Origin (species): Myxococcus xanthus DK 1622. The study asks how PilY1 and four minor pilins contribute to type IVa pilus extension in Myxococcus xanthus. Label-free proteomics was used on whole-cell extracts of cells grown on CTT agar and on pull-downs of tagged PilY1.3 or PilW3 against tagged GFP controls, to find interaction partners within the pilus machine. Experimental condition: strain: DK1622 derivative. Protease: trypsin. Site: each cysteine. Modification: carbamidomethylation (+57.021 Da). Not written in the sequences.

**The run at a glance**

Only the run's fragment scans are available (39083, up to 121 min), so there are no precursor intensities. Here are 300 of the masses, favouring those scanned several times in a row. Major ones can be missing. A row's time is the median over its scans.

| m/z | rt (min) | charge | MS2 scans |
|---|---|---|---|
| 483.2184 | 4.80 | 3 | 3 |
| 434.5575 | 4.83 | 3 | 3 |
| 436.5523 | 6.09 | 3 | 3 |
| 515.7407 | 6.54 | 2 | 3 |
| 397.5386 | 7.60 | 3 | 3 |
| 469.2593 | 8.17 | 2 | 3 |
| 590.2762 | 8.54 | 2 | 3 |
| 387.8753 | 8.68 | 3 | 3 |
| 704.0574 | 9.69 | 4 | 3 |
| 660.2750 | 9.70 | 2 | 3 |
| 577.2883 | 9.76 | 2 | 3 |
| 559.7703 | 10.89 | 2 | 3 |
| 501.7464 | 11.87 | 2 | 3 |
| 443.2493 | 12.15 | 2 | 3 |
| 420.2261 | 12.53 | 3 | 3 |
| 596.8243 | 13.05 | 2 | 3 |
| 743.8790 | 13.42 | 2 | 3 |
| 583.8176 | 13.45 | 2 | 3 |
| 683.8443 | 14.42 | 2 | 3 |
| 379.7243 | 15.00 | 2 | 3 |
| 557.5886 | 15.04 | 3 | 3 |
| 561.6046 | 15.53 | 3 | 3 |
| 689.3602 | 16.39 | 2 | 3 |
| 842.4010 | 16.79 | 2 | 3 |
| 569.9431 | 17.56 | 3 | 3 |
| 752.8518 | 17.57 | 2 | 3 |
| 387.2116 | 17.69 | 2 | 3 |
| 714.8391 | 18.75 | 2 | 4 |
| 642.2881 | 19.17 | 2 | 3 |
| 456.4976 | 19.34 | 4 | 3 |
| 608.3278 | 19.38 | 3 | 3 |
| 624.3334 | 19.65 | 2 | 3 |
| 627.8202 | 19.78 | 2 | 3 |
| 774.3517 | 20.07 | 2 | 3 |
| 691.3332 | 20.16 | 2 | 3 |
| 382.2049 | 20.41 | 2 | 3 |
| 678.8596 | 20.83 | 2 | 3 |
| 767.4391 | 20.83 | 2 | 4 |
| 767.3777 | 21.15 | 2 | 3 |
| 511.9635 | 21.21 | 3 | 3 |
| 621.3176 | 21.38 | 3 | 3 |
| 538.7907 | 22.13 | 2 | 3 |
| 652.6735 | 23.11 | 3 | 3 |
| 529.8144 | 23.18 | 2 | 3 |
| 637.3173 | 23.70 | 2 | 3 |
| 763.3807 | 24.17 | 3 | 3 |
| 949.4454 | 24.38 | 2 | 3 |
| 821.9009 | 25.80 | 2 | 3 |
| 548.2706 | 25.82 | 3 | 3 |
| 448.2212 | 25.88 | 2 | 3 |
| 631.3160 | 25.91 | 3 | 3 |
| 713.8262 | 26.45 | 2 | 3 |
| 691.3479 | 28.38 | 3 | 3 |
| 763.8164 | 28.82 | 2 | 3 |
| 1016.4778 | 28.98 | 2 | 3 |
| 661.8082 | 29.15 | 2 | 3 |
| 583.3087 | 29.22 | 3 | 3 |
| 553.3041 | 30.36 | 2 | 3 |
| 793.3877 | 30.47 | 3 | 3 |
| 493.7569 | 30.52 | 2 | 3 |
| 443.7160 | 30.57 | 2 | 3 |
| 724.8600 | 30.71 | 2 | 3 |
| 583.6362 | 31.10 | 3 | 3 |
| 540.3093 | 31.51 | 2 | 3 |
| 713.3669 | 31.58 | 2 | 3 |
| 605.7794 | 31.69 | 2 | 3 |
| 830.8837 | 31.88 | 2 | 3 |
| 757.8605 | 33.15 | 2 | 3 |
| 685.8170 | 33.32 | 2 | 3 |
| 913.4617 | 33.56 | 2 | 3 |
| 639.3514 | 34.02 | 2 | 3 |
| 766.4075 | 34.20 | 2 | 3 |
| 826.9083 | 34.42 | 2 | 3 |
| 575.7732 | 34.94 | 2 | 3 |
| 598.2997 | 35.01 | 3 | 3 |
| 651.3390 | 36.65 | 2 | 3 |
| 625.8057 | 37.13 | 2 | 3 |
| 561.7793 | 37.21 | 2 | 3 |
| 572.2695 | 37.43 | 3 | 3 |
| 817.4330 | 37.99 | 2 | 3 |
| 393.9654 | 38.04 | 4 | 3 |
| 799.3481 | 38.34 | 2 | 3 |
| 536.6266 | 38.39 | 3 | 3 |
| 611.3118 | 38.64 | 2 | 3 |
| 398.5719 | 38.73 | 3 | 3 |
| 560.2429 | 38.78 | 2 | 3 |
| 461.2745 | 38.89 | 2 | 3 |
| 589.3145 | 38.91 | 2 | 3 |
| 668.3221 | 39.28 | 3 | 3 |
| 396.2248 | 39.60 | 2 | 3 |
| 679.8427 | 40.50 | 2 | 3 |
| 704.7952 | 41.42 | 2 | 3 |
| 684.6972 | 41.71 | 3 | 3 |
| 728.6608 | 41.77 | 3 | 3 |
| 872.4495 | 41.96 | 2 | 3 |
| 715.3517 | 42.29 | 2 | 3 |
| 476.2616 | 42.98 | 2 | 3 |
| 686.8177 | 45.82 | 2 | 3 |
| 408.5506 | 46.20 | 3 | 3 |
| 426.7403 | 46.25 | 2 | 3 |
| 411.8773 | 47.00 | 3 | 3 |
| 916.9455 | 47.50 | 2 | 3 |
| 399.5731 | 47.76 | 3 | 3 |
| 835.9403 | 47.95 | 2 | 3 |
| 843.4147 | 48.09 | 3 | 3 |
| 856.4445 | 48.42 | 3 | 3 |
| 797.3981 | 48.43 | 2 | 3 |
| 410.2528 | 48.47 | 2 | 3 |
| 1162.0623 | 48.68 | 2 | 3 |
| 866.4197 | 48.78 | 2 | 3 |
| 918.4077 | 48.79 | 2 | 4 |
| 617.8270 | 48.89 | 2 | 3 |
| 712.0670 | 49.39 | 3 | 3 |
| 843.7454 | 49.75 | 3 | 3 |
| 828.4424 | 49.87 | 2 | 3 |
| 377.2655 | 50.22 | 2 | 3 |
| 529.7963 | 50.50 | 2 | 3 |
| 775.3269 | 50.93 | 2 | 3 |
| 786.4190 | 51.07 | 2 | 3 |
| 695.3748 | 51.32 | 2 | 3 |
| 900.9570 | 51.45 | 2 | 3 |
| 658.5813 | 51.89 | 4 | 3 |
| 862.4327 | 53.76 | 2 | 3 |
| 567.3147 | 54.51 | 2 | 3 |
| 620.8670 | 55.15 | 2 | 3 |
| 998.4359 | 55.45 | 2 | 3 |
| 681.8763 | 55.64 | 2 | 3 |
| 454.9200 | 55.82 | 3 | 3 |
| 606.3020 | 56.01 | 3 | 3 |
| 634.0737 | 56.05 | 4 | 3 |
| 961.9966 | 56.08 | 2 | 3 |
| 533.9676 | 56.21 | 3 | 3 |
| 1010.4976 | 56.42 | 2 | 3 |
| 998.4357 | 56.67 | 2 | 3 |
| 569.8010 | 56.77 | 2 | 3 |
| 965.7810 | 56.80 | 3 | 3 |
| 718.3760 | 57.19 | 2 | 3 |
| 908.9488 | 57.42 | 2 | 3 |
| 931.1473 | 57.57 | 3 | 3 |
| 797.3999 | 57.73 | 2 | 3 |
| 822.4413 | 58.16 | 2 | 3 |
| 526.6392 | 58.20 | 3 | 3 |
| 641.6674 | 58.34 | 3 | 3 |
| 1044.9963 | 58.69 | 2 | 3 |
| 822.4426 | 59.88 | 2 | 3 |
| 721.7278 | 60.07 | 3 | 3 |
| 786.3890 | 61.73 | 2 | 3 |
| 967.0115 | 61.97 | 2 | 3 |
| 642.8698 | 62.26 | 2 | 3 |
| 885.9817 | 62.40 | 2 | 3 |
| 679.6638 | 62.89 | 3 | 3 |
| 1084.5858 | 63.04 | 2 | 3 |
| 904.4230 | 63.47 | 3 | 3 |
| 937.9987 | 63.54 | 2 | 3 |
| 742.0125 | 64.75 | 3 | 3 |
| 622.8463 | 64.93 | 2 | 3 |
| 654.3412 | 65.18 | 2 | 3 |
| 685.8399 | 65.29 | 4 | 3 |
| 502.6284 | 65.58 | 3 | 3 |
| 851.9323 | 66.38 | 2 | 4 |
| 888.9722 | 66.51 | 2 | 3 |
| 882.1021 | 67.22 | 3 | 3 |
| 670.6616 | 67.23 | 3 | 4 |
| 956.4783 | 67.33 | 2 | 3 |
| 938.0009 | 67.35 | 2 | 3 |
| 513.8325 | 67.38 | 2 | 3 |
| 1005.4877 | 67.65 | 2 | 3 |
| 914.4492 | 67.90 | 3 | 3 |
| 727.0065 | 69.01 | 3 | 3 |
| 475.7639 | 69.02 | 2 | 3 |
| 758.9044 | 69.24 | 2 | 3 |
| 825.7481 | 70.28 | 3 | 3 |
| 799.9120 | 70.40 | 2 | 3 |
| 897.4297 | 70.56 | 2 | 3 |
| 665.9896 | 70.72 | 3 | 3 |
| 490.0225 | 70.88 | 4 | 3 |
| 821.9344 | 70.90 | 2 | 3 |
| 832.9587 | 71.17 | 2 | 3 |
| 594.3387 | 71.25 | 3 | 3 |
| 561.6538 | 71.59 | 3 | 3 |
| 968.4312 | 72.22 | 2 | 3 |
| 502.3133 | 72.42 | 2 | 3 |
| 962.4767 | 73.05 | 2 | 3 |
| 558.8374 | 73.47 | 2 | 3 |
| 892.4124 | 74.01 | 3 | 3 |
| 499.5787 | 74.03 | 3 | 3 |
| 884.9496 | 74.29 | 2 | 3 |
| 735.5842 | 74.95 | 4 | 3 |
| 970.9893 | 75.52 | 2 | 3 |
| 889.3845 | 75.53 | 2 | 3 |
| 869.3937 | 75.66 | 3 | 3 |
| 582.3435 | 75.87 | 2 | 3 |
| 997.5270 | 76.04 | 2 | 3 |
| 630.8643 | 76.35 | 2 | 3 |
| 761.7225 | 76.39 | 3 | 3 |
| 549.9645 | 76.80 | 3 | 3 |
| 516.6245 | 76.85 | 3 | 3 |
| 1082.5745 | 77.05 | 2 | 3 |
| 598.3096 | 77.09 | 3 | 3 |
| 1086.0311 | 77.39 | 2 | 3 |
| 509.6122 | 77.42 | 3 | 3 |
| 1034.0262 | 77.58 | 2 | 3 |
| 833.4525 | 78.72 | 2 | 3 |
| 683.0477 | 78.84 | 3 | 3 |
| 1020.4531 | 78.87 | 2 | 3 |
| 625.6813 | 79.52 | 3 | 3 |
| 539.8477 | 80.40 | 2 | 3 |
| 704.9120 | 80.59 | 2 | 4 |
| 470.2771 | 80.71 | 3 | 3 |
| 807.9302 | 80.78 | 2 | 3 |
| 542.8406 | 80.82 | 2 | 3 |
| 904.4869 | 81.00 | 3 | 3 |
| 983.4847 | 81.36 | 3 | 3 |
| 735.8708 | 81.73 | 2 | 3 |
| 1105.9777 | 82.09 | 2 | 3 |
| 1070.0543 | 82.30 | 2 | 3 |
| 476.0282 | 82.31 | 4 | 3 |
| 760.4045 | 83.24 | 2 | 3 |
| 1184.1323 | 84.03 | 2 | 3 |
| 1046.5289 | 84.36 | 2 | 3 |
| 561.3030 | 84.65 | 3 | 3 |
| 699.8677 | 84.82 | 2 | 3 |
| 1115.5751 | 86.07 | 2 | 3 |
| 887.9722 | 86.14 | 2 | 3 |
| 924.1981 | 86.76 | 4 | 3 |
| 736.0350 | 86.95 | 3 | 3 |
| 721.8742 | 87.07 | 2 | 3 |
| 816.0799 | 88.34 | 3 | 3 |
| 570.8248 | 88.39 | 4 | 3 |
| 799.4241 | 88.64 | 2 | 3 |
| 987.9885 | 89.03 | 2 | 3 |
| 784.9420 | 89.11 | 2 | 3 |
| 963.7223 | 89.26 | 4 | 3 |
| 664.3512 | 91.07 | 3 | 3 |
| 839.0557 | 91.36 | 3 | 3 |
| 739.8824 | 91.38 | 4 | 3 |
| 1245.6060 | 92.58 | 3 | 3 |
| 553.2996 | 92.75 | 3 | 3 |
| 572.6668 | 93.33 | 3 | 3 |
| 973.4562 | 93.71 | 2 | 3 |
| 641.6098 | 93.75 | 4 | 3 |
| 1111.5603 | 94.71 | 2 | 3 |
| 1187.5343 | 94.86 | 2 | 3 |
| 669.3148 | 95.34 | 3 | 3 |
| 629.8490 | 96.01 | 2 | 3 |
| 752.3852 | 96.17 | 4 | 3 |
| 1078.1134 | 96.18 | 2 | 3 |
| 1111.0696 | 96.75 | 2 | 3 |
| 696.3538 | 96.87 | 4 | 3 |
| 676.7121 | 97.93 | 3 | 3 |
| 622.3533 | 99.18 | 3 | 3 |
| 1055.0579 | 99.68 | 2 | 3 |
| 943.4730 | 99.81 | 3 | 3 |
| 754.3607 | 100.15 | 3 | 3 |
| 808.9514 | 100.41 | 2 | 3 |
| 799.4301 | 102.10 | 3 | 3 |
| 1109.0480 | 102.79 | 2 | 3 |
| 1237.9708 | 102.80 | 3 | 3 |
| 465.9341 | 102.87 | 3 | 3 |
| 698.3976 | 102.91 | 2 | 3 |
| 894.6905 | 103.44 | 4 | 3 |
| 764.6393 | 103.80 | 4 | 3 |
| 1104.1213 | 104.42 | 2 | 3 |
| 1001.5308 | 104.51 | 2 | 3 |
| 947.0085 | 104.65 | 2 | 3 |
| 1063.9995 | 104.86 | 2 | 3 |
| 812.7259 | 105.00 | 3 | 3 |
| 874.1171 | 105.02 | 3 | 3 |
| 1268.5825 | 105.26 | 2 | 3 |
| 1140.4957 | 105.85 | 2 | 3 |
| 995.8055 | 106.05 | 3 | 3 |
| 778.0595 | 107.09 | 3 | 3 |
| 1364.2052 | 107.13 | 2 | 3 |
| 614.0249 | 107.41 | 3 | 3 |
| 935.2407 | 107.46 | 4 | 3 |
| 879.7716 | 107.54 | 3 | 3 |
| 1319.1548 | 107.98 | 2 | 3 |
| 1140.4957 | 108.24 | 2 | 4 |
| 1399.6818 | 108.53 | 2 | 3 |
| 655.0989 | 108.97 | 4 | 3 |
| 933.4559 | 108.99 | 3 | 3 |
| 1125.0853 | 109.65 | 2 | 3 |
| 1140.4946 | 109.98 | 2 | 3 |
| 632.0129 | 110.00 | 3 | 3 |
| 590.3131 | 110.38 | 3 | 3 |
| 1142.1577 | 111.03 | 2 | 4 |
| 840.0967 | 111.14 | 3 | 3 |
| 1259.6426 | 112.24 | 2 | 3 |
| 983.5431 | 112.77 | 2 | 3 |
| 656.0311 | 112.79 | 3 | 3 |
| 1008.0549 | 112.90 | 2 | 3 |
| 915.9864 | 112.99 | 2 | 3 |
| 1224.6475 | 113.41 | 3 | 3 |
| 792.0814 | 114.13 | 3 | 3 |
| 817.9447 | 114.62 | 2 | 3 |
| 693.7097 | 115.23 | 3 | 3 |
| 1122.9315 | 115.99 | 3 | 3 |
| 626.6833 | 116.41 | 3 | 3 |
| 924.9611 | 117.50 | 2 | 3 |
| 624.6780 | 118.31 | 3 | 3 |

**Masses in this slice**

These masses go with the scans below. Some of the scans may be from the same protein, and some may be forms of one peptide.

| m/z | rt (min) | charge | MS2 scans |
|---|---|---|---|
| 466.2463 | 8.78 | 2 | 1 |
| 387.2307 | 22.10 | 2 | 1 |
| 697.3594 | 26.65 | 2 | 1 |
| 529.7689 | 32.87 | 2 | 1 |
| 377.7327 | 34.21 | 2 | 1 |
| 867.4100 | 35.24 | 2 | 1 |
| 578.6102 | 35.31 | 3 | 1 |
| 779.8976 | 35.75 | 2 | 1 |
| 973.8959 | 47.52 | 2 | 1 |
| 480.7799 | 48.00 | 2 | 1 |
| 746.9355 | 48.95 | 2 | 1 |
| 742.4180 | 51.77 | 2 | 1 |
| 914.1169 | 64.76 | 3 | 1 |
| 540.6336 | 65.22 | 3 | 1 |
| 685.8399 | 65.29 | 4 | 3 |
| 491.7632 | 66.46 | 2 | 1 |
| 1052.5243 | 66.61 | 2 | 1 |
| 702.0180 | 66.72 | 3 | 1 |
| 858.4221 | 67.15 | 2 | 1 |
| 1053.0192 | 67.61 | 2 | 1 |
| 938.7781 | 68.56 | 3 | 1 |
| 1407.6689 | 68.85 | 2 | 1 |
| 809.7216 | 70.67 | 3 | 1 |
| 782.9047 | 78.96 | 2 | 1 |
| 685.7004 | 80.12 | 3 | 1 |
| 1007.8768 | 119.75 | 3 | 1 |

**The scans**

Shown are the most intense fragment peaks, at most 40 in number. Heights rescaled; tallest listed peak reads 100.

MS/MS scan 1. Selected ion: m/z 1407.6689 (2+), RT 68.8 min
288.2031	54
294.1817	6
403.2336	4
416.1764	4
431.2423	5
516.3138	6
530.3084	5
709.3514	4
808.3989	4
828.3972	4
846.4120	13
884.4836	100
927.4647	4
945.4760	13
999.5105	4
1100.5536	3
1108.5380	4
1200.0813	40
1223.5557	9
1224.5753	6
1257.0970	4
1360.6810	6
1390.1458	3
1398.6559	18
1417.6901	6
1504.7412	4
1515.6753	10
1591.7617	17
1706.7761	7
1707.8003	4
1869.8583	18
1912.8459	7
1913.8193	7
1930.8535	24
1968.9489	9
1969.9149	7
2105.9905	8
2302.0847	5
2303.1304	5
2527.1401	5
Best match: ETANPPVHVYDSSGPYTDPAAELDLR - 99%
Protein: Phosphomethylpyrimidine synthase (thiC, Q1D4L3)
Annotated peaks: 288.2031 = y2, 294.1817 = internal PPV, 403.2336 = y3, 416.1764 = b4, 431.2423 = internal PPVH, 516.3138 = y4, 530.3084 = internal PPVHV, 709.3514 = b7, 828.3972 = b8-H2O, 846.4120 = b8, 884.4836 = y8, 927.4647 = b9-H2O, 945.4760 = b9, 999.5105 = y9, 1100.5536 = y10, 1108.5380 = b10, 1200.0813 = y22(2+), 1223.5557 = b11, 1257.0970 = y23(2+), 1360.6810 = y12, 1398.6559 = parent-H2O(2+), 1417.6901 = y13, 1504.7412 = y14, 1591.7617 = y15, 1706.7761 = y16, 1869.8583 = y17, 1912.8459 = b18-H2O, 1913.8193 = b18-NH3, 1930.8535 = b18, 1968.9489 = y18, 2105.9905 = y19, 2302.0847 = y21, 2527.1401 = b24

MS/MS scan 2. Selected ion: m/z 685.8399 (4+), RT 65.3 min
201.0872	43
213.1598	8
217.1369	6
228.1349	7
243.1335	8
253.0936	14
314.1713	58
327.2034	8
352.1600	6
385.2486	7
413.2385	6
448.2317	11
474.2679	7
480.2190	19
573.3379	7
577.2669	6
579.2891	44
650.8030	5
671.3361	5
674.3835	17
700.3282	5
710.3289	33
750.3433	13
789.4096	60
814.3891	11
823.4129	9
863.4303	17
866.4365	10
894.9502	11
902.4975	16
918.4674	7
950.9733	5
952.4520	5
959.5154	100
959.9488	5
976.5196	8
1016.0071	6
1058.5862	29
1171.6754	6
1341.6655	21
Best match: HDVQVMIEGPGHVPMHLIQENMTK - 99%
Protein: Phosphomethylpyrimidine synthase (thiC, Q1D4L3)
Annotated peaks: 228.1349 = internal VQ, 243.1335 = internal IE, 253.0936 = b2, 327.2034 = internal VQV, 352.1600 = b3, 480.2190 = b4, 579.2891 = b5, 650.8030 = b12(2+), 671.3361 = y11(2+), 710.3289 = b6, 750.3433 = y6, 789.4096 = y13(2+), 814.3891 = b15(2+), 823.4129 = b7, 863.4303 = y7, 866.4365 = y15(2+), 894.9502 = y16(2+), 952.4520 = b8, 976.5196 = y8, 1016.0071 = y18(2+), 1341.6655 = y11
Further peaks fit a co-eluting peptide: AELVGLNTVGLER, 2+, precursor 685.89. Ions: 201.0872 = b2, 314.1713 = b3, 413.2385 = b4, 474.2679 = y4, 573.3379 = y5, 674.3835 = y6

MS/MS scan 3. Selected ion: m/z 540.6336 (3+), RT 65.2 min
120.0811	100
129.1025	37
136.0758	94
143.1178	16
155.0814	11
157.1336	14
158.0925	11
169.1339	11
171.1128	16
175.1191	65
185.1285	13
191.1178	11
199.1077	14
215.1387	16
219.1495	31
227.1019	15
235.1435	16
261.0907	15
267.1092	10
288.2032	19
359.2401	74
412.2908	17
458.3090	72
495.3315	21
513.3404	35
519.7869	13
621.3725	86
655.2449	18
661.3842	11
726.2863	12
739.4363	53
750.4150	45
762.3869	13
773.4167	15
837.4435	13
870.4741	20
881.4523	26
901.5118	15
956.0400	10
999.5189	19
Best match: KGIITPEMEYVALR - 99%
Protein: Phosphomethylpyrimidine synthase (thiC, Q1D4L3)
Annotated peaks: 136.0758 = imm Y, 143.1178 = internal GI-CO, 157.1336 = internal AL-CO, 158.0925 = y1-NH3, 171.1128 = internal GI, 175.1191 = y1, 185.1285 = internal AL, 199.1077 = internal TP, 215.1387 = internal IT, 227.1019 = internal PE, 261.0907 = internal EM, 288.2032 = y2, 359.2401 = y3, 412.2908 = b4, 458.3090 = y4, 495.3315 = b5-H2O, 513.3404 = b5, 621.3725 = y5, 739.4363 = b7, 750.4150 = y6, 870.4741 = b8, 881.4523 = y7, 999.5189 = b9

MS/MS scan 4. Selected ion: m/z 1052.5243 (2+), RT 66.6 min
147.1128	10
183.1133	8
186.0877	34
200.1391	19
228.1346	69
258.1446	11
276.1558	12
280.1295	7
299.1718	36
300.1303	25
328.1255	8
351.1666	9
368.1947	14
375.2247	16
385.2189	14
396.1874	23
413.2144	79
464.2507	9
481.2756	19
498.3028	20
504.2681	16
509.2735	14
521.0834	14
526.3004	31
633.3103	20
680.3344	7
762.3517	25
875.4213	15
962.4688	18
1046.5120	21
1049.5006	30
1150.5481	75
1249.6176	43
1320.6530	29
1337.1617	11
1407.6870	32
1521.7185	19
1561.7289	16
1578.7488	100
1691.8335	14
Best match: INANIGNSAVTSSIEEEVEK - 99%
Protein: Phosphomethylpyrimidine synthase (thiC, Q1D4L3)
Annotated peaks: 147.1128 = y1, 186.0877 = internal NA, 200.1391 = a2, 228.1346 = b2, 258.1446 = y2-H2O, 276.1558 = y2, 299.1718 = b3, 300.1303 = internal NAN, 375.2247 = y3, 385.2189 = a4, 396.1874 = b4-NH3, 413.2144 = b4, 498.3028 = a5, 504.2681 = y4, 509.2735 = b5-NH3, 526.3004 = b5, 633.3103 = y5, 680.3344 = b7-NH3, 762.3517 = y6, 962.4688 = y8, 1049.5006 = y9, 1150.5481 = y10, 1249.6176 = y11, 1320.6530 = y12, 1407.6870 = y13, 1521.7185 = y14, 1561.7289 = y15-NH3, 1578.7488 = y15, 1691.8335 = y16

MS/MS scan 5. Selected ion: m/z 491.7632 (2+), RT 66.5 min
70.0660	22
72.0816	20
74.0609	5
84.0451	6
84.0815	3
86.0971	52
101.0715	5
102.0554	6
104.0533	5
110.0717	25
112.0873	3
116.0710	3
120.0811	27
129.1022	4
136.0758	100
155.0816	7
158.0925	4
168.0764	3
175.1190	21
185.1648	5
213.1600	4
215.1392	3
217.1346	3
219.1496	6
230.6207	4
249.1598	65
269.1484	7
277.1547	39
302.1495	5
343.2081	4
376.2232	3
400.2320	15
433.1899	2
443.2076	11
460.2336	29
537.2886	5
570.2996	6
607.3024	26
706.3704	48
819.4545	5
Best match: YLVFPGMR - 99%
Protein: phosphoglycolate phosphatase (MXAN_3057, Q1D7V8)
Annotated peaks: 70.0660 = imm P, 72.0816 = imm V, 86.0971 = imm L/I, 104.0533 = imm M, 112.0873 = imm R-NH3, 120.0811 = imm F, 136.0758 = imm Y, 155.0816 = internal PG, 158.0925 = y1-NH3, 175.1190 = y1, 185.1648 = internal LV-CO, 213.1600 = internal LV, 230.6207 = y4(2+), 249.1598 = a2, 277.1547 = b2, 302.1495 = internal FPG, 376.2232 = b3, 433.1899 = internal FPGM, 443.2076 = y4-NH3, 460.2336 = y4, 607.3024 = y5, 706.3704 = y6, 819.4545 = y7

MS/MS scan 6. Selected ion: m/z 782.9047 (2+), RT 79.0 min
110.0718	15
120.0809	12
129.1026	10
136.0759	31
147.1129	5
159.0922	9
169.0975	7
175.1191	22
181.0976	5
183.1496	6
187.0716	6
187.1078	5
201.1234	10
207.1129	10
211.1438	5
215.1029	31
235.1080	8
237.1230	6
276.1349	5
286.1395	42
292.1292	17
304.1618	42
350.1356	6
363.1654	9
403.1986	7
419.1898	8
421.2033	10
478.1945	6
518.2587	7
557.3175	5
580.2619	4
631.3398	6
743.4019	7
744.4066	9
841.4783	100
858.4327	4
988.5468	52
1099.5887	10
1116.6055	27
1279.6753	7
Best match: VDAYQFPIIVDER - 99%
Protein: Uncharacterized protein (MXAN_3158, Q1D7L2)
Annotated peaks: 120.0809 = imm F, 136.0759 = imm Y, 175.1191 = y1, 183.1496 = internal PI-CO, 187.0716 = internal DA, 187.1078 = a2, 207.1129 = internal AY-CO, 211.1438 = internal PI, 215.1029 = b2, 235.1080 = internal AY, 276.1349 = internal QF, 286.1395 = b3, 292.1292 = internal YQ, 304.1618 = y2, 350.1356 = internal DAY, 363.1654 = internal AYQ, 419.1898 = y3, 478.1945 = internal DAYQ, 518.2587 = y4, 631.3398 = y5, 841.4783 = y7, 988.5468 = y8, 1099.5887 = y9-NH3, 1116.6055 = y9, 1279.6753 = y10

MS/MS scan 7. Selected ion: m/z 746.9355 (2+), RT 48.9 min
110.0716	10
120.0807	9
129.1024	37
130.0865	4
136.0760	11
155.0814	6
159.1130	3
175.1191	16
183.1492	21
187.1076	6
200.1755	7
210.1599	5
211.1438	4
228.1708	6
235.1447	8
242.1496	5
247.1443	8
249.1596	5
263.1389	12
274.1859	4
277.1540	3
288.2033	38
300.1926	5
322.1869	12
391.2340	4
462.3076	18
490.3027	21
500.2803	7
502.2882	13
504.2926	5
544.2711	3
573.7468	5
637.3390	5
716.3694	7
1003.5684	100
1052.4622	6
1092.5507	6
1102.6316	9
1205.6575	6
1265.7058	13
Best match: KVYVPGVLHPDLR - 99%
Protein: Phosphomethylpyrimidine synthase (thiC, Q1D4L3)
Annotated peaks: 110.0716 = imm H, 136.0760 = imm Y, 155.0814 = internal PG, 175.1191 = y1, 200.1755 = a2, 210.1599 = b2-H2O, 211.1438 = b2-NH3, 228.1708 = b2, 235.1447 = internal VY-CO, 263.1389 = internal VY, 288.2033 = y2, 391.2340 = b3, 462.3076 = a4, 490.3027 = b4, 500.2803 = y4, 502.2882 = y9(2+), 504.2926 = internal PGVLH, 637.3390 = y5, 1003.5684 = y9, 1102.6316 = y10, 1205.6575 = b11, 1265.7058 = y11

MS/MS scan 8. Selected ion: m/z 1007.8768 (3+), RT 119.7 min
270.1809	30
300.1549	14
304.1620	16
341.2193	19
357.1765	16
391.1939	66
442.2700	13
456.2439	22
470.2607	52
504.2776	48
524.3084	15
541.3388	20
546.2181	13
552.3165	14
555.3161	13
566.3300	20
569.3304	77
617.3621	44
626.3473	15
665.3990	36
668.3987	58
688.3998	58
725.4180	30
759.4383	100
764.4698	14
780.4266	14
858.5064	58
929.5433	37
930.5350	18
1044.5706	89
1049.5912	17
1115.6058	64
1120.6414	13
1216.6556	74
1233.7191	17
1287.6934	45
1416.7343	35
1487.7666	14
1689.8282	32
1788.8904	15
Best match: GVIAEVVGPQVALVDSAEATADAVAALLSER - 99%
Protein: Glutamate racemase (murI, Q1D0D5)
Annotated peaks: 270.1809 = b3, 300.1549 = internal AEV, 304.1620 = y2, 341.2193 = b4, 357.1765 = internal ADAV, 391.1939 = y3, 442.2700 = a5, 470.2607 = b5, 504.2776 = y4, 541.3388 = a6, 569.3304 = b6, 617.3621 = y5, 668.3987 = b7, 688.3998 = y6, 725.4180 = b8, 759.4383 = y7, 858.5064 = y8, 929.5433 = y9, 1044.5706 = y10, 1049.5912 = b11, 1115.6058 = y11, 1120.6414 = b12, 1216.6556 = y12, 1233.7191 = b13, 1287.6934 = y13, 1416.7343 = y14, 1487.7666 = y15, 1689.8282 = y17, 1788.8904 = y18

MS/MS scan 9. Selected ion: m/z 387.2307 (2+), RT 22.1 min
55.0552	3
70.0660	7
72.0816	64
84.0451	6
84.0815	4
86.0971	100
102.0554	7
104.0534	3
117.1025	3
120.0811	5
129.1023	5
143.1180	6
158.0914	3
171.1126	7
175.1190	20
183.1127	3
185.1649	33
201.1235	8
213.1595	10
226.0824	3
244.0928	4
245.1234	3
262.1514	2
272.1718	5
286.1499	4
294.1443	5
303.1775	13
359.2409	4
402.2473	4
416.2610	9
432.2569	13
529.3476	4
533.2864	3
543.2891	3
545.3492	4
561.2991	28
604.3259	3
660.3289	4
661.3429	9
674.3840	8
Best match: VLEGISR - 99%
Protein: Phosphomethylpyrimidine synthase (thiC, Q1D4L3)
Annotated peaks: 72.0816 = imm V, 84.0451 = imm E-H2O, 86.0971 = imm L/I, 102.0554 = imm E, 143.1180 = internal GI-CO, 158.0914 = y1-NH3, 171.1126 = internal GI, 175.1190 = y1, 183.1127 = internal IS-H2O, 185.1649 = a2, 201.1235 = internal IS, 213.1595 = b2, 245.1234 = y2-NH3, 262.1514 = y2, 432.2569 = y4, 543.2891 = y5-H2O, 561.2991 = y5, 674.3840 = y6

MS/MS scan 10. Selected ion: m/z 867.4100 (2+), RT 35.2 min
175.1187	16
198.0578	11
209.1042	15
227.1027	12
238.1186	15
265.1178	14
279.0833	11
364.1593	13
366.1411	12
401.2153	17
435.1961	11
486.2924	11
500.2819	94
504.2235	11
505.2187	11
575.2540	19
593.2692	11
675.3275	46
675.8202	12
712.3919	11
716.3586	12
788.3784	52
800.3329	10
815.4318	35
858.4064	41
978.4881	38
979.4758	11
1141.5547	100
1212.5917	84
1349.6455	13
Best match: GTPEHAYYVTDVPER - 99%
Protein: Glutamate racemase (murI, Q1D0D5)
Annotated peaks: 175.1187 = y1, 209.1042 = internal HA, 227.1027 = internal PE, 238.1186 = b3-H2O, 364.1593 = internal PEH, 401.2153 = y3, 435.1961 = internal PEHA, 500.2819 = y4, 504.2235 = b5-H2O, 575.2540 = b6-H2O, 593.2692 = b6, 675.3275 = y11(2+), 716.3586 = y6, 788.3784 = y13(2+), 815.4318 = y7, 858.4064 = parent-H2O(2+), 978.4881 = y8, 1141.5547 = y9, 1212.5917 = y10, 1349.6455 = y11

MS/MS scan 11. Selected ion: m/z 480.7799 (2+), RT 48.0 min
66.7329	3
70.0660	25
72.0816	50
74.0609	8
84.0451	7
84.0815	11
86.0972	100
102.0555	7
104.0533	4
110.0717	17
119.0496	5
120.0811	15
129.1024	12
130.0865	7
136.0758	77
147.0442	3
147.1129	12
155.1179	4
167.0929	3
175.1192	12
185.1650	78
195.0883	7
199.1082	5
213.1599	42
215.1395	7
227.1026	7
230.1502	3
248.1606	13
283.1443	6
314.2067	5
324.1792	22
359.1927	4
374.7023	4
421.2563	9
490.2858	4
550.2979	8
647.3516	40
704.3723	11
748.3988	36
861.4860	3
Best match: VITPEFVR - 99%
Protein: Phosphomethylpyrimidine synthase (thiC, Q1D4L3)
Annotated peaks: 70.0660 = imm P, 72.0816 = imm V, 74.0609 = imm T, 84.0451 = imm E-H2O, 86.0972 = imm L/I, 102.0555 = imm E, 120.0811 = imm F, 175.1192 = y1, 185.1650 = a2, 199.1082 = internal TP, 213.1599 = b2, 215.1395 = internal IT, 227.1026 = internal PE, 314.2067 = b3, 324.1792 = y5(2+), 374.7023 = y6(2+), 421.2563 = y3, 550.2979 = y4, 647.3516 = y5, 748.3988 = y6, 861.4860 = y7

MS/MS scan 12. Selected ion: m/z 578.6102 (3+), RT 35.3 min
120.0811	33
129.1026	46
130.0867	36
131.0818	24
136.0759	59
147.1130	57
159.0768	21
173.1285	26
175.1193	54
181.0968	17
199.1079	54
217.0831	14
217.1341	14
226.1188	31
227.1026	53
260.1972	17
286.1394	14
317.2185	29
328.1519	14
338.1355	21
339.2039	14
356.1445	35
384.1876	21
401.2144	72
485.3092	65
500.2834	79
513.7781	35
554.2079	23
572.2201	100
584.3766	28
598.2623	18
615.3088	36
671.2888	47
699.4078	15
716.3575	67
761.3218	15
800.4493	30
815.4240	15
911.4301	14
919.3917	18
The same neutral mass as scan 10, in a different charge state and at about the same time. Recurring here: scan 10's y1, y3, y4, y6 and y7.
Best match: GTPEHAYYVTDVPER - 99%
Protein: Glutamate racemase (murI, Q1D0D5)
Annotated peaks: 131.0818 = a2, 136.0759 = imm Y, 159.0768 = b2, 175.1193 = y1, 328.1519 = internal TPE, 384.1876 = y3-NH3, 401.2144 = y3, 500.2834 = y4, 598.2623 = internal PEHAY, 615.3088 = y5, 716.3575 = y6, 761.3218 = internal PEHAYY, 815.4240 = y7, 919.3917 = b8

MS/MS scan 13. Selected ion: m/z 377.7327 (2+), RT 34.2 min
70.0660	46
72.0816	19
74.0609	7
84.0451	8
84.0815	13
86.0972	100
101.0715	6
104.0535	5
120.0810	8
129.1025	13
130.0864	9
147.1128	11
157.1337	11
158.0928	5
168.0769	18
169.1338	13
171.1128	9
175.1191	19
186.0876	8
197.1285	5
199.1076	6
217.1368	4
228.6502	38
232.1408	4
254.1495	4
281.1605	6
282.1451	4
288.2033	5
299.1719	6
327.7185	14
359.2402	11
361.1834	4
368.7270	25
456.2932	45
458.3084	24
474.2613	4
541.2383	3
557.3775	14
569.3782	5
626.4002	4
Best match: QGLPALR - 99%
Protein: Phosphomethylpyrimidine synthase (thiC, Q1D4L3)
Annotated peaks: 70.0660 = imm P, 84.0451 = imm Q-NH3, 86.0972 = imm L/I, 101.0715 = a1, 158.0928 = a2, 168.0769 = b2-H2O, 171.1128 = internal GL, 175.1191 = y1, 186.0876 = b2, 228.6502 = y4(2+), 281.1605 = b3-H2O, 282.1451 = b3-NH3, 288.2033 = y2, 299.1719 = b3, 359.2402 = y3, 368.7270 = parent-H2O(2+), 456.2932 = y4, 569.3782 = y5, 626.4002 = y6

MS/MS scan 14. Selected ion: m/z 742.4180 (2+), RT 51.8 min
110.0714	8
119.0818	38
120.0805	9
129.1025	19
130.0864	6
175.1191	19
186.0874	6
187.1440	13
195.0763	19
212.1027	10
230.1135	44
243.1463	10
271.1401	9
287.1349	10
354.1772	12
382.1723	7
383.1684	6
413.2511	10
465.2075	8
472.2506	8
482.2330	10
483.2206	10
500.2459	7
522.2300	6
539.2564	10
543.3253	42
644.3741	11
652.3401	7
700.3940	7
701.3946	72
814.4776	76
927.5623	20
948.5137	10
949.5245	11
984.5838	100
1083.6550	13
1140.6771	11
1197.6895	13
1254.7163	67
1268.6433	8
Best match: TQGGGVGIIGTPGTIR - 99%
Protein: Glutamate racemase (murI, Q1D0D5)
Annotated peaks: 175.1191 = y1, 186.0874 = internal QG, 212.1027 = b2-H2O, 230.1135 = b2, 271.1401 = internal GGGV, 287.1349 = b3, 383.1684 = b5-H2O, 472.2506 = a6, 482.2330 = b6-H2O, 483.2206 = b6-NH3, 500.2459 = b6, 539.2564 = b7-H2O, 543.3253 = y5, 644.3741 = y6, 652.3401 = b8-H2O, 701.3946 = y7, 814.4776 = y8, 927.5623 = y9, 984.5838 = y10, 1083.6550 = y11, 1140.6771 = y12, 1197.6895 = y13, 1254.7163 = y14

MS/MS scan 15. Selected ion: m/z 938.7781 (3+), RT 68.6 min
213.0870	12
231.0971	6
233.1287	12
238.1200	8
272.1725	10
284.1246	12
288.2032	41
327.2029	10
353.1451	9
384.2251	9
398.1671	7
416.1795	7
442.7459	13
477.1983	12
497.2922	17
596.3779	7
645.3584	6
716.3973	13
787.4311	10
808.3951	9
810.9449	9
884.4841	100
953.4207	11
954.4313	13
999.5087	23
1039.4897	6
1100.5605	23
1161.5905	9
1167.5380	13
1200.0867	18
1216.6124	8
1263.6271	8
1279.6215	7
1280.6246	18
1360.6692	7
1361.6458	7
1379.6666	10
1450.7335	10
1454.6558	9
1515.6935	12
The same neutral mass as scan 1, at another charge and at about the same time. The peaks in common include that scan's b4, y2, y8, y9, y10, y12 and y22(2+).
Best match: ETANPPVHVYDSSGPYTDPAAELDLR - 90%
Protein: Phosphomethylpyrimidine synthase (thiC, Q1D4L3)
Annotated peaks: 213.0870 = b2-H2O, 231.0971 = b2, 284.1246 = b3-H2O, 288.2032 = y2, 398.1671 = b4-H2O, 416.1795 = b4, 442.7459 = y8(2+), 477.1983 = internal PYTD, 645.3584 = y5, 716.3973 = y6, 787.4311 = y7, 884.4841 = y8, 999.5087 = y9, 1100.5605 = y10, 1200.0867 = y22(2+), 1263.6271 = y11, 1360.6692 = y12, 1454.6558 = b14
Further peaks fit a co-eluting peptide: LVGGVAVINVGAATETEM[Oxidation]K, 2+, precursor 938.00. Ions: 327.2029 = b4, 596.3779 = b7, 953.4207 = y9, 1279.6215 = y12

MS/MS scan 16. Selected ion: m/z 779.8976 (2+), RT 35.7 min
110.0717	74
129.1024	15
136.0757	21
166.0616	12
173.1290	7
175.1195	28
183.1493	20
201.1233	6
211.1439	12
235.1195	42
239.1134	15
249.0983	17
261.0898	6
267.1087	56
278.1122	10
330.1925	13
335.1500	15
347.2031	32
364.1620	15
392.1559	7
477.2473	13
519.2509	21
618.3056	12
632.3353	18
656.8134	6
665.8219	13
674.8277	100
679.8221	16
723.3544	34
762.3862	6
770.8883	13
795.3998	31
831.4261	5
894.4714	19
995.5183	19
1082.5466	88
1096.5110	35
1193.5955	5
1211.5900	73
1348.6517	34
Best match: LPHESTVYLGDTAR - 99%
Protein: Glutamate racemase (murI, Q1D0D5)
Annotated peaks: 110.0717 = imm H, 136.0757 = imm Y, 173.1290 = internal TV-CO, 175.1195 = y1, 183.1493 = a2, 201.1233 = internal TV, 211.1439 = b2, 235.1195 = internal PH, 239.1134 = internal HE-CO, 249.0983 = internal HE-H2O, 267.1087 = internal HE, 330.1925 = b3-H2O, 347.2031 = y3, 364.1620 = internal PHE, 477.2473 = b4, 519.2509 = y5, 632.3353 = y6, 665.8219 = y12-H2O(2+), 674.8277 = y12(2+), 723.3544 = y13(2+), 770.8883 = parent-H2O(2+), 795.3998 = y7, 894.4714 = y8, 995.5183 = y9, 1082.5466 = y10, 1211.5900 = y11, 1348.6517 = y12

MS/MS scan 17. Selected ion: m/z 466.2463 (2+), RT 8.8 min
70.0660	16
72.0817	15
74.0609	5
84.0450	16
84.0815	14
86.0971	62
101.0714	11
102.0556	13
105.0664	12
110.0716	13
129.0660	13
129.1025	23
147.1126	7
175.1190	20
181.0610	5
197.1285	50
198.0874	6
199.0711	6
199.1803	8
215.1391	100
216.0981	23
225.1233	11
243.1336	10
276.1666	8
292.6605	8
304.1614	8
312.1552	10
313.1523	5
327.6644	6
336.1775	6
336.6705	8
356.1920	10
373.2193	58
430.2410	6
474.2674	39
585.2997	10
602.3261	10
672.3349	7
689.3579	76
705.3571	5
Best match: EISQTPTR - 99%
Protein: Phosphomethylpyrimidine synthase (thiC, Q1D4L3)
Annotated peaks: 70.0660 = imm P, 74.0609 = imm T, 84.0450 = imm E-H2O, 86.0971 = imm L/I, 101.0714 = imm Q, 102.0556 = a1, 175.1190 = y1, 198.0874 = internal SQ-H2O, 215.1391 = a2, 216.0981 = internal SQ, 225.1233 = b2-H2O, 243.1336 = b2, 276.1666 = y2, 292.6605 = y5-H2O(2+), 312.1552 = b3-H2O, 336.1775 = y6-H2O(2+), 336.6705 = y6-NH3(2+), 356.1920 = y3-NH3, 373.2193 = y3, 474.2674 = y4, 585.2997 = y5-NH3, 602.3261 = y5, 672.3349 = y6-NH3, 689.3579 = y6

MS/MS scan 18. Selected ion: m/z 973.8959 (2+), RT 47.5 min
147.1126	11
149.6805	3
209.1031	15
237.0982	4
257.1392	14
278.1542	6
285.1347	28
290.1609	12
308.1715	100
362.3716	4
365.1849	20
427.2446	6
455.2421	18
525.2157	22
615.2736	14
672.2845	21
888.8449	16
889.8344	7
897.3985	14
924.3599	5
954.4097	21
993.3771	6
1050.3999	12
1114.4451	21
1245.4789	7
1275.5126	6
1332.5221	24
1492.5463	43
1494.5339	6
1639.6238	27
Best match: VAHFCSMCGPQFCSMK - 99%
Protein: Phosphomethylpyrimidine synthase (thiC, Q1D4L3)
Annotated peaks: 147.1126 = y1, 209.1031 = internal AH, 257.1392 = internal HF-CO, 278.1542 = y2, 285.1347 = internal HF, 290.1609 = b3-H2O, 308.1715 = b3, 365.1849 = y3, 427.2446 = a4, 455.2421 = b4, 525.2157 = y4, 615.2736 = b5, 672.2845 = y5, 888.8449 = y14(2+), 897.3985 = y7, 924.3599 = y15(2+), 954.4097 = y8, 993.3771 = b8, 1050.3999 = b9, 1114.4451 = y9, 1245.4789 = y10, 1275.5126 = b11, 1332.5221 = y11, 1492.5463 = y12, 1639.6238 = y13

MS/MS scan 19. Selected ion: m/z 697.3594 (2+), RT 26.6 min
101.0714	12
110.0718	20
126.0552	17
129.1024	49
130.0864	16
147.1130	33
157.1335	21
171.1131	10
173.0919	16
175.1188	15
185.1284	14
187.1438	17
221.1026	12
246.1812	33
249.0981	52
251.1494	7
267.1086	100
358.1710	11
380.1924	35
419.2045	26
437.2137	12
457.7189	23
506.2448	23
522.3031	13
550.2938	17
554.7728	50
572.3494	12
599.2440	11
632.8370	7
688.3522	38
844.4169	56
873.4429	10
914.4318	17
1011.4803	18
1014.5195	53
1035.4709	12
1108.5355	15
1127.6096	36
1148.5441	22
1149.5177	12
Best match: EHLGLPDRDDVK - 99%
Protein: Phosphomethylpyrimidine synthase (thiC, Q1D4L3)
Annotated peaks: 110.0718 = imm H, 129.1024 = y1-H2O, 130.0864 = y1-NH3, 147.1130 = y1, 171.1131 = internal LG, 246.1812 = y2, 249.0981 = b2-H2O, 251.1494 = internal HL, 267.1086 = b2, 380.1924 = b3, 419.2045 = b4-H2O, 437.2137 = b4, 522.3031 = a5, 550.2938 = b5, 599.2440 = internal PDRDD, 632.8370 = y11(2+), 688.3522 = parent-H2O(2+), 844.4169 = y7, 1014.5195 = y9, 1127.6096 = y10, 1148.5441 = b10

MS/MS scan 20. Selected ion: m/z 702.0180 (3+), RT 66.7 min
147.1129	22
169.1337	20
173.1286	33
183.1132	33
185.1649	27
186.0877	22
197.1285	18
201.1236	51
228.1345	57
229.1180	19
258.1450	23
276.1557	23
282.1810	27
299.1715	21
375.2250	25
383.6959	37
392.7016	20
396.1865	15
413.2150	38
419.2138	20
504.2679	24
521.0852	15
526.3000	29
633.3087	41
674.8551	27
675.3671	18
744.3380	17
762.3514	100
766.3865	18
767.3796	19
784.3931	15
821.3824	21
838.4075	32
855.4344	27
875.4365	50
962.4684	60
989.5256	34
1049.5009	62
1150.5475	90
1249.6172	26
The same neutral mass as scan 4, in a different charge state and at about the same time. The peaks in common include that scan's y3, y4, y5, y6, y8, y9, y10 and y11.
Best match: INANIGNSAVTSSIEEEVEK - 99%
Protein: Phosphomethylpyrimidine synthase (thiC, Q1D4L3)
Annotated peaks: 147.1129 = y1, 173.1286 = internal VT-CO, 183.1132 = internal VT-H2O, 186.0877 = internal NA, 201.1236 = internal VT, 228.1345 = b2, 229.1180 = internal EV, 258.1450 = y2-H2O, 276.1557 = y2, 299.1715 = b3, 375.2250 = y3, 396.1865 = b4-NH3, 413.2150 = b4, 504.2679 = y4, 526.3000 = b5, 633.3087 = y5, 744.3380 = y6-H2O, 762.3514 = y6, 766.3865 = b8-H2O, 784.3931 = b8, 838.4075 = b9-NH3, 855.4344 = b9, 875.4365 = y7, 962.4684 = y8, 1049.5009 = y9, 1150.5475 = y10, 1249.6172 = y11

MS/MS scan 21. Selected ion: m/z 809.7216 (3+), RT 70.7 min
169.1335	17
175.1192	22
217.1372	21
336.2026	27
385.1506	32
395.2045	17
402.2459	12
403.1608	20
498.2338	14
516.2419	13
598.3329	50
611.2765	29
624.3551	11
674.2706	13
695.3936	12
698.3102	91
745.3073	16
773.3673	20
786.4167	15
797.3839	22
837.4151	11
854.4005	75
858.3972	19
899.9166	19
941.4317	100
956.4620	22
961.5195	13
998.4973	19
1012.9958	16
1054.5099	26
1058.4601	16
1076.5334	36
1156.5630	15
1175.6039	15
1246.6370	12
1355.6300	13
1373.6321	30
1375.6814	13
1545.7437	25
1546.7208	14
Best match: ESWILGRN[Deamidated]DTEALSGVSSEYGR - 80%; or anything else - 20%
Protein: Phosphomethylpyrimidine synthase (thiC, Q1D4L3), if the peptide is right
Annotated peaks: 175.1192 = y1, 385.1506 = b3-H2O, 395.2045 = y3, 403.1608 = b3, 498.2338 = b4-H2O, 516.2419 = b4, 611.2765 = y5, 698.3102 = y6, 797.3839 = y7, 854.4005 = y8, 899.9166 = y17(2+), 941.4317 = y9, 956.4620 = y18(2+), 1012.9958 = y19(2+), 1054.5099 = y10, 1355.6300 = y13, 1373.6321 = b12

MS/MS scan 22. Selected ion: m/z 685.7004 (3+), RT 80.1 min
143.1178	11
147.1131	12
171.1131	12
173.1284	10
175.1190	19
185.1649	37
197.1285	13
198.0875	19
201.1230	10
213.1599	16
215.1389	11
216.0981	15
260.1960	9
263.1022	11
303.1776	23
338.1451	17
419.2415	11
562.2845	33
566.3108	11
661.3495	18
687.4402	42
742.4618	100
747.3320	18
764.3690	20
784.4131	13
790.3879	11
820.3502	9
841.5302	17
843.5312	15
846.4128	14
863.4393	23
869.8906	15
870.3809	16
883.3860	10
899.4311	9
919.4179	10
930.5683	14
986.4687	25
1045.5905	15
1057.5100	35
Best match: QGSHSPIGVFDSGVGGLTVLK - 90%
Protein: Glutamate racemase (murI, Q1D0D5)
Annotated peaks: 147.1131 = y1, 260.1960 = y2, 687.4402 = y7, 764.3690 = b8, 843.5312 = y9, 846.4128 = b9-NH3, 863.4393 = b9, 930.5683 = y10, 1045.5905 = y11

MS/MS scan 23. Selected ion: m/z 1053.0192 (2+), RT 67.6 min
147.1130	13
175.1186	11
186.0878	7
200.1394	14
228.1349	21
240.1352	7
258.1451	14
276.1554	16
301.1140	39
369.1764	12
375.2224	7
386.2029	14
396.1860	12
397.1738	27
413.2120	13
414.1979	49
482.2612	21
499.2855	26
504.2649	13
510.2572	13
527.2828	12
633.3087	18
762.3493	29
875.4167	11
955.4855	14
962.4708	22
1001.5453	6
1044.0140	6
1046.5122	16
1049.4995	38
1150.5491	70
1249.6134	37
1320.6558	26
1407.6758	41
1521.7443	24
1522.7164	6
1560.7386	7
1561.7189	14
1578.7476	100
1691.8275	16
Relative to scan 4, the neutral mass is about 0.99 Da heavier. Shared peaks include scan 4's y9, y10, y11, y12, y13, y14, y15 and y16. Moved by the same mass: scan 4's b4 to 414.1979, b5 to 527.2828.
Best match: IN[Deamidated]ANIGNSAVTSSIEEEVEK - 55%; or INAN[Deamidated]IGNSAVTSSIEEEVEK - 25%; or anything else - 20%
Localization is not certain.
Protein: Phosphomethylpyrimidine synthase (thiC, Q1D4L3), if the peptide is right
Annotated peaks, assuming the first: 147.1130 = y1, 186.0878 = internal AN, 200.1394 = internal NI-CO, 228.1349 = internal NI, 258.1451 = y2-H2O, 276.1554 = y2, 301.1140 = internal N[Deamidated]AN, 375.2224 = y3, 386.2029 = a4, 396.1860 = b4-H2O, 397.1738 = b4-NH3, 414.1979 = b4, 499.2855 = a5, 504.2649 = y4, 510.2572 = b5-NH3, 527.2828 = b5, 633.3087 = y5, 762.3493 = y6, 955.4855 = b10, 962.4708 = y8, 1044.0140 = parent-H2O(2+), 1049.4995 = y9, 1150.5491 = y10, 1249.6134 = y11, 1320.6558 = y12, 1407.6758 = y13, 1521.7443 = y14, 1560.7386 = y15-H2O, 1561.7189 = y15-NH3, 1578.7476 = y15, 1691.8275 = y16

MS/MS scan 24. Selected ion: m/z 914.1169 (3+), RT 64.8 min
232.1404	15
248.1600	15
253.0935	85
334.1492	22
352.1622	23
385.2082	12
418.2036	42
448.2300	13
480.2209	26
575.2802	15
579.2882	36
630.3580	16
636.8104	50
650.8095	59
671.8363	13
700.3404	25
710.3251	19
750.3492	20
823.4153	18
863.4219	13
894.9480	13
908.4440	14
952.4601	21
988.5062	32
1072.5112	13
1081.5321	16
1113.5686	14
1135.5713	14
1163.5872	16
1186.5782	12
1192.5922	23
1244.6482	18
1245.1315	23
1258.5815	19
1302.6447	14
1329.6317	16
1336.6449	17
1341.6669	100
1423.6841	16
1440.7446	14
The same neutral mass as scan 2, at another charge. Recurring here: that scan's b6, b7, b8, b12(2+), y6, y7, y11 and y16(2+).
Best match: HDVQVMIEGPGHVPMHLIQENMTK - 99%
Protein: Phosphomethylpyrimidine synthase (thiC, Q1D4L3)
Annotated peaks: 248.1600 = y2, 253.0935 = b2, 334.1492 = b3-H2O, 352.1622 = b3, 480.2209 = b4, 579.2882 = b5, 650.8095 = b12(2+), 700.3404 = b13(2+), 710.3251 = b6, 750.3492 = y6, 823.4153 = b7, 863.4219 = y7, 894.9480 = y16(2+), 908.4440 = parent-NH3(3+), 952.4601 = b8, 1072.5112 = y19-H2O(2+), 1081.5321 = y19(2+), 1113.5686 = y9, 1186.5782 = y21-NH3(2+), 1244.6482 = y22(2+), 1341.6669 = y11, 1440.7446 = y12

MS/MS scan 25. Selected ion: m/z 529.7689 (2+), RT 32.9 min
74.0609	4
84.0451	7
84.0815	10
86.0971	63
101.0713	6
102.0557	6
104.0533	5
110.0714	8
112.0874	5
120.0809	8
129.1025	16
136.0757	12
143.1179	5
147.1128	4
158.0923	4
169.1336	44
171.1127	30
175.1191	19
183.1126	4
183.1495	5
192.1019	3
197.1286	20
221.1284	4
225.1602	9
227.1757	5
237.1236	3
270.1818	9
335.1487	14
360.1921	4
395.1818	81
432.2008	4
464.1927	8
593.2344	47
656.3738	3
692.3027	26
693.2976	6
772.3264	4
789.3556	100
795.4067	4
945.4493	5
Best match: LGVPVEECR - 99%
Protein: phosphoglycolate phosphatase (MXAN_3057, Q1D7V8)
Annotated peaks: 84.0451 = imm E-H2O, 86.0971 = imm L/I, 102.0557 = imm E, 112.0874 = imm R-NH3, 143.1179 = a2, 158.0923 = y1-NH3, 169.1336 = internal VP-CO, 171.1127 = b2, 175.1191 = y1, 197.1286 = internal VP, 270.1818 = b3, 335.1487 = y2, 395.1818 = y6(2+), 464.1927 = y3, 593.2344 = y4, 692.3027 = y5, 772.3264 = y6-NH3, 789.3556 = y6, 945.4493 = y8

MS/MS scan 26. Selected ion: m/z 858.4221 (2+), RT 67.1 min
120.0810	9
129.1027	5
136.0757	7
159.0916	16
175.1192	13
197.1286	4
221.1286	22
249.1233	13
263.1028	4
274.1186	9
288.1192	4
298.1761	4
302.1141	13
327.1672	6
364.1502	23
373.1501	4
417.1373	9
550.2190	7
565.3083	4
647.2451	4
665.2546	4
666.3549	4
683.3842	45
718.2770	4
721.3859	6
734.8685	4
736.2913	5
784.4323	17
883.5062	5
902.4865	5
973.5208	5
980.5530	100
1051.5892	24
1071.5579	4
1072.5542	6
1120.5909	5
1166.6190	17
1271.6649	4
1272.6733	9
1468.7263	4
Best match: TFDWDAPVTPPATAAR - 99%
Protein: Uncharacterized protein (MXAN_3158, Q1D7L2)
Annotated peaks: 120.0810 = imm F, 159.0916 = imm W, 175.1192 = y1, 197.1286 = internal PV, 221.1286 = a2, 249.1233 = b2, 263.1028 = internal FD, 274.1186 = internal DW-CO, 298.1761 = internal PVT, 302.1141 = internal DW, 364.1502 = b3, 373.1501 = internal WDA, 417.1373 = internal DWD, 647.2451 = b5-H2O, 665.2546 = b5, 666.3549 = y7-NH3, 683.3842 = y7, 718.2770 = b6-H2O, 736.2913 = b6, 784.4323 = y8, 883.5062 = y9, 980.5530 = y10, 1051.5892 = y11, 1166.6190 = y12

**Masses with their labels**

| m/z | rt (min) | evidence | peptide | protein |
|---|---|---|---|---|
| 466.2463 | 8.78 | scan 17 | EISQTPTR | thiC |
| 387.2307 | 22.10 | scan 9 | VLEGISR | thiC |
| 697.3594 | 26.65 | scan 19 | EHLGLPDRDDVK | thiC |
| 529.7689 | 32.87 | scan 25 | LGVPVEECR | phosphoglycolate phosphatase (Q1D7V8) |
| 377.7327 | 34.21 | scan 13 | QGLPALR | thiC |
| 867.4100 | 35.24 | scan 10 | GTPEHAYYVTDVPER | murI |
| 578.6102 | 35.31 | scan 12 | GTPEHAYYVTDVPER | murI |
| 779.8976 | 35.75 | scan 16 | LPHESTVYLGDTAR | murI |
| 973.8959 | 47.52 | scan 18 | VAHFCSMCGPQFCSMK | thiC |
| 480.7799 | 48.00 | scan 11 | VITPEFVR | thiC |
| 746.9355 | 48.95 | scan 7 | KVYVPGVLHPDLR | thiC |
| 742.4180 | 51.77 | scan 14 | TQGGGVGIIGTPGTIR | murI |
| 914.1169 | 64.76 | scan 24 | HDVQVMIEGPGHVPMHLIQENMTK | thiC |
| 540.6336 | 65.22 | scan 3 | KGIITPEMEYVALR | thiC |
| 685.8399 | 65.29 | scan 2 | HDVQVMIEGPGHVPMHLIQENMTK | thiC |
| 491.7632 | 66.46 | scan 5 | YLVFPGMR | phosphoglycolate phosphatase (Q1D7V8) |
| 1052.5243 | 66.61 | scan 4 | INANIGNSAVTSSIEEEVEK | thiC |
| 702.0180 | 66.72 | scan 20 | INANIGNSAVTSSIEEEVEK | thiC |
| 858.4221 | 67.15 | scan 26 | TFDWDAPVTPPATAAR | Uncharacterized protein (Q1D7L2) |
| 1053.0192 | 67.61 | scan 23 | IN[Deamidated]ANIGNSAVTSSIEEEVEK (uncertain) | thiC, if the peptide is right |
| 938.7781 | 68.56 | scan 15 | ETANPPVHVYDSSGPYTDPAAELDLR | thiC |
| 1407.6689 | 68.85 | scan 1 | ETANPPVHVYDSSGPYTDPAAELDLR | thiC |
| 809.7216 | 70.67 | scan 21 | ESWILGRN[Deamidated]DTEALSGVSSEYGR (uncertain) | thiC, if the peptide is right |
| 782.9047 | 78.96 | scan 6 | VDAYQFPIIVDER | Uncharacterized protein (Q1D7L2) |
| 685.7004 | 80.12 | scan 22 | QGSHSPIGVFDSGVGGLTVLK | murI |
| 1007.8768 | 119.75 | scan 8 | GVIAEVVGPQVALVDSAEATADAVAALLSER | murI |

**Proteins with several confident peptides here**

- Scans 1, 2, 3, 4, 7, 9, 11, 13, 15, 17, 18, 19, 20 and 24: 11 peptides of Phosphomethylpyrimidine synthase (thiC, Q1D4L3). These scans cover residues 14-20, 28-40, 45-52, 61-93, 151-164, 189-196, 228-247, 418-441, 492-503 and 569-584 of its 624 residues. Scans 21 and 23 may belong here too.
- Scans 5 and 25: 2 peptides of phosphoglycolate phosphatase (MXAN_3057, Q1D7V8). These scans cover residues 95-102 and 167-175 of its 234 residues.
- Scans 6 and 26: 2 peptides of Uncharacterized protein (MXAN_3158, Q1D7L2). These scans cover residues 178-190 and 296-311 of its 332 residues.
- Scans 8, 10, 12, 14, 16 and 22: 5 peptides of Glutamate racemase (murI, Q1D0D5). These scans cover residues 3-23, 29-42, 110-125, 195-225 and 234-248 of its 271 residues.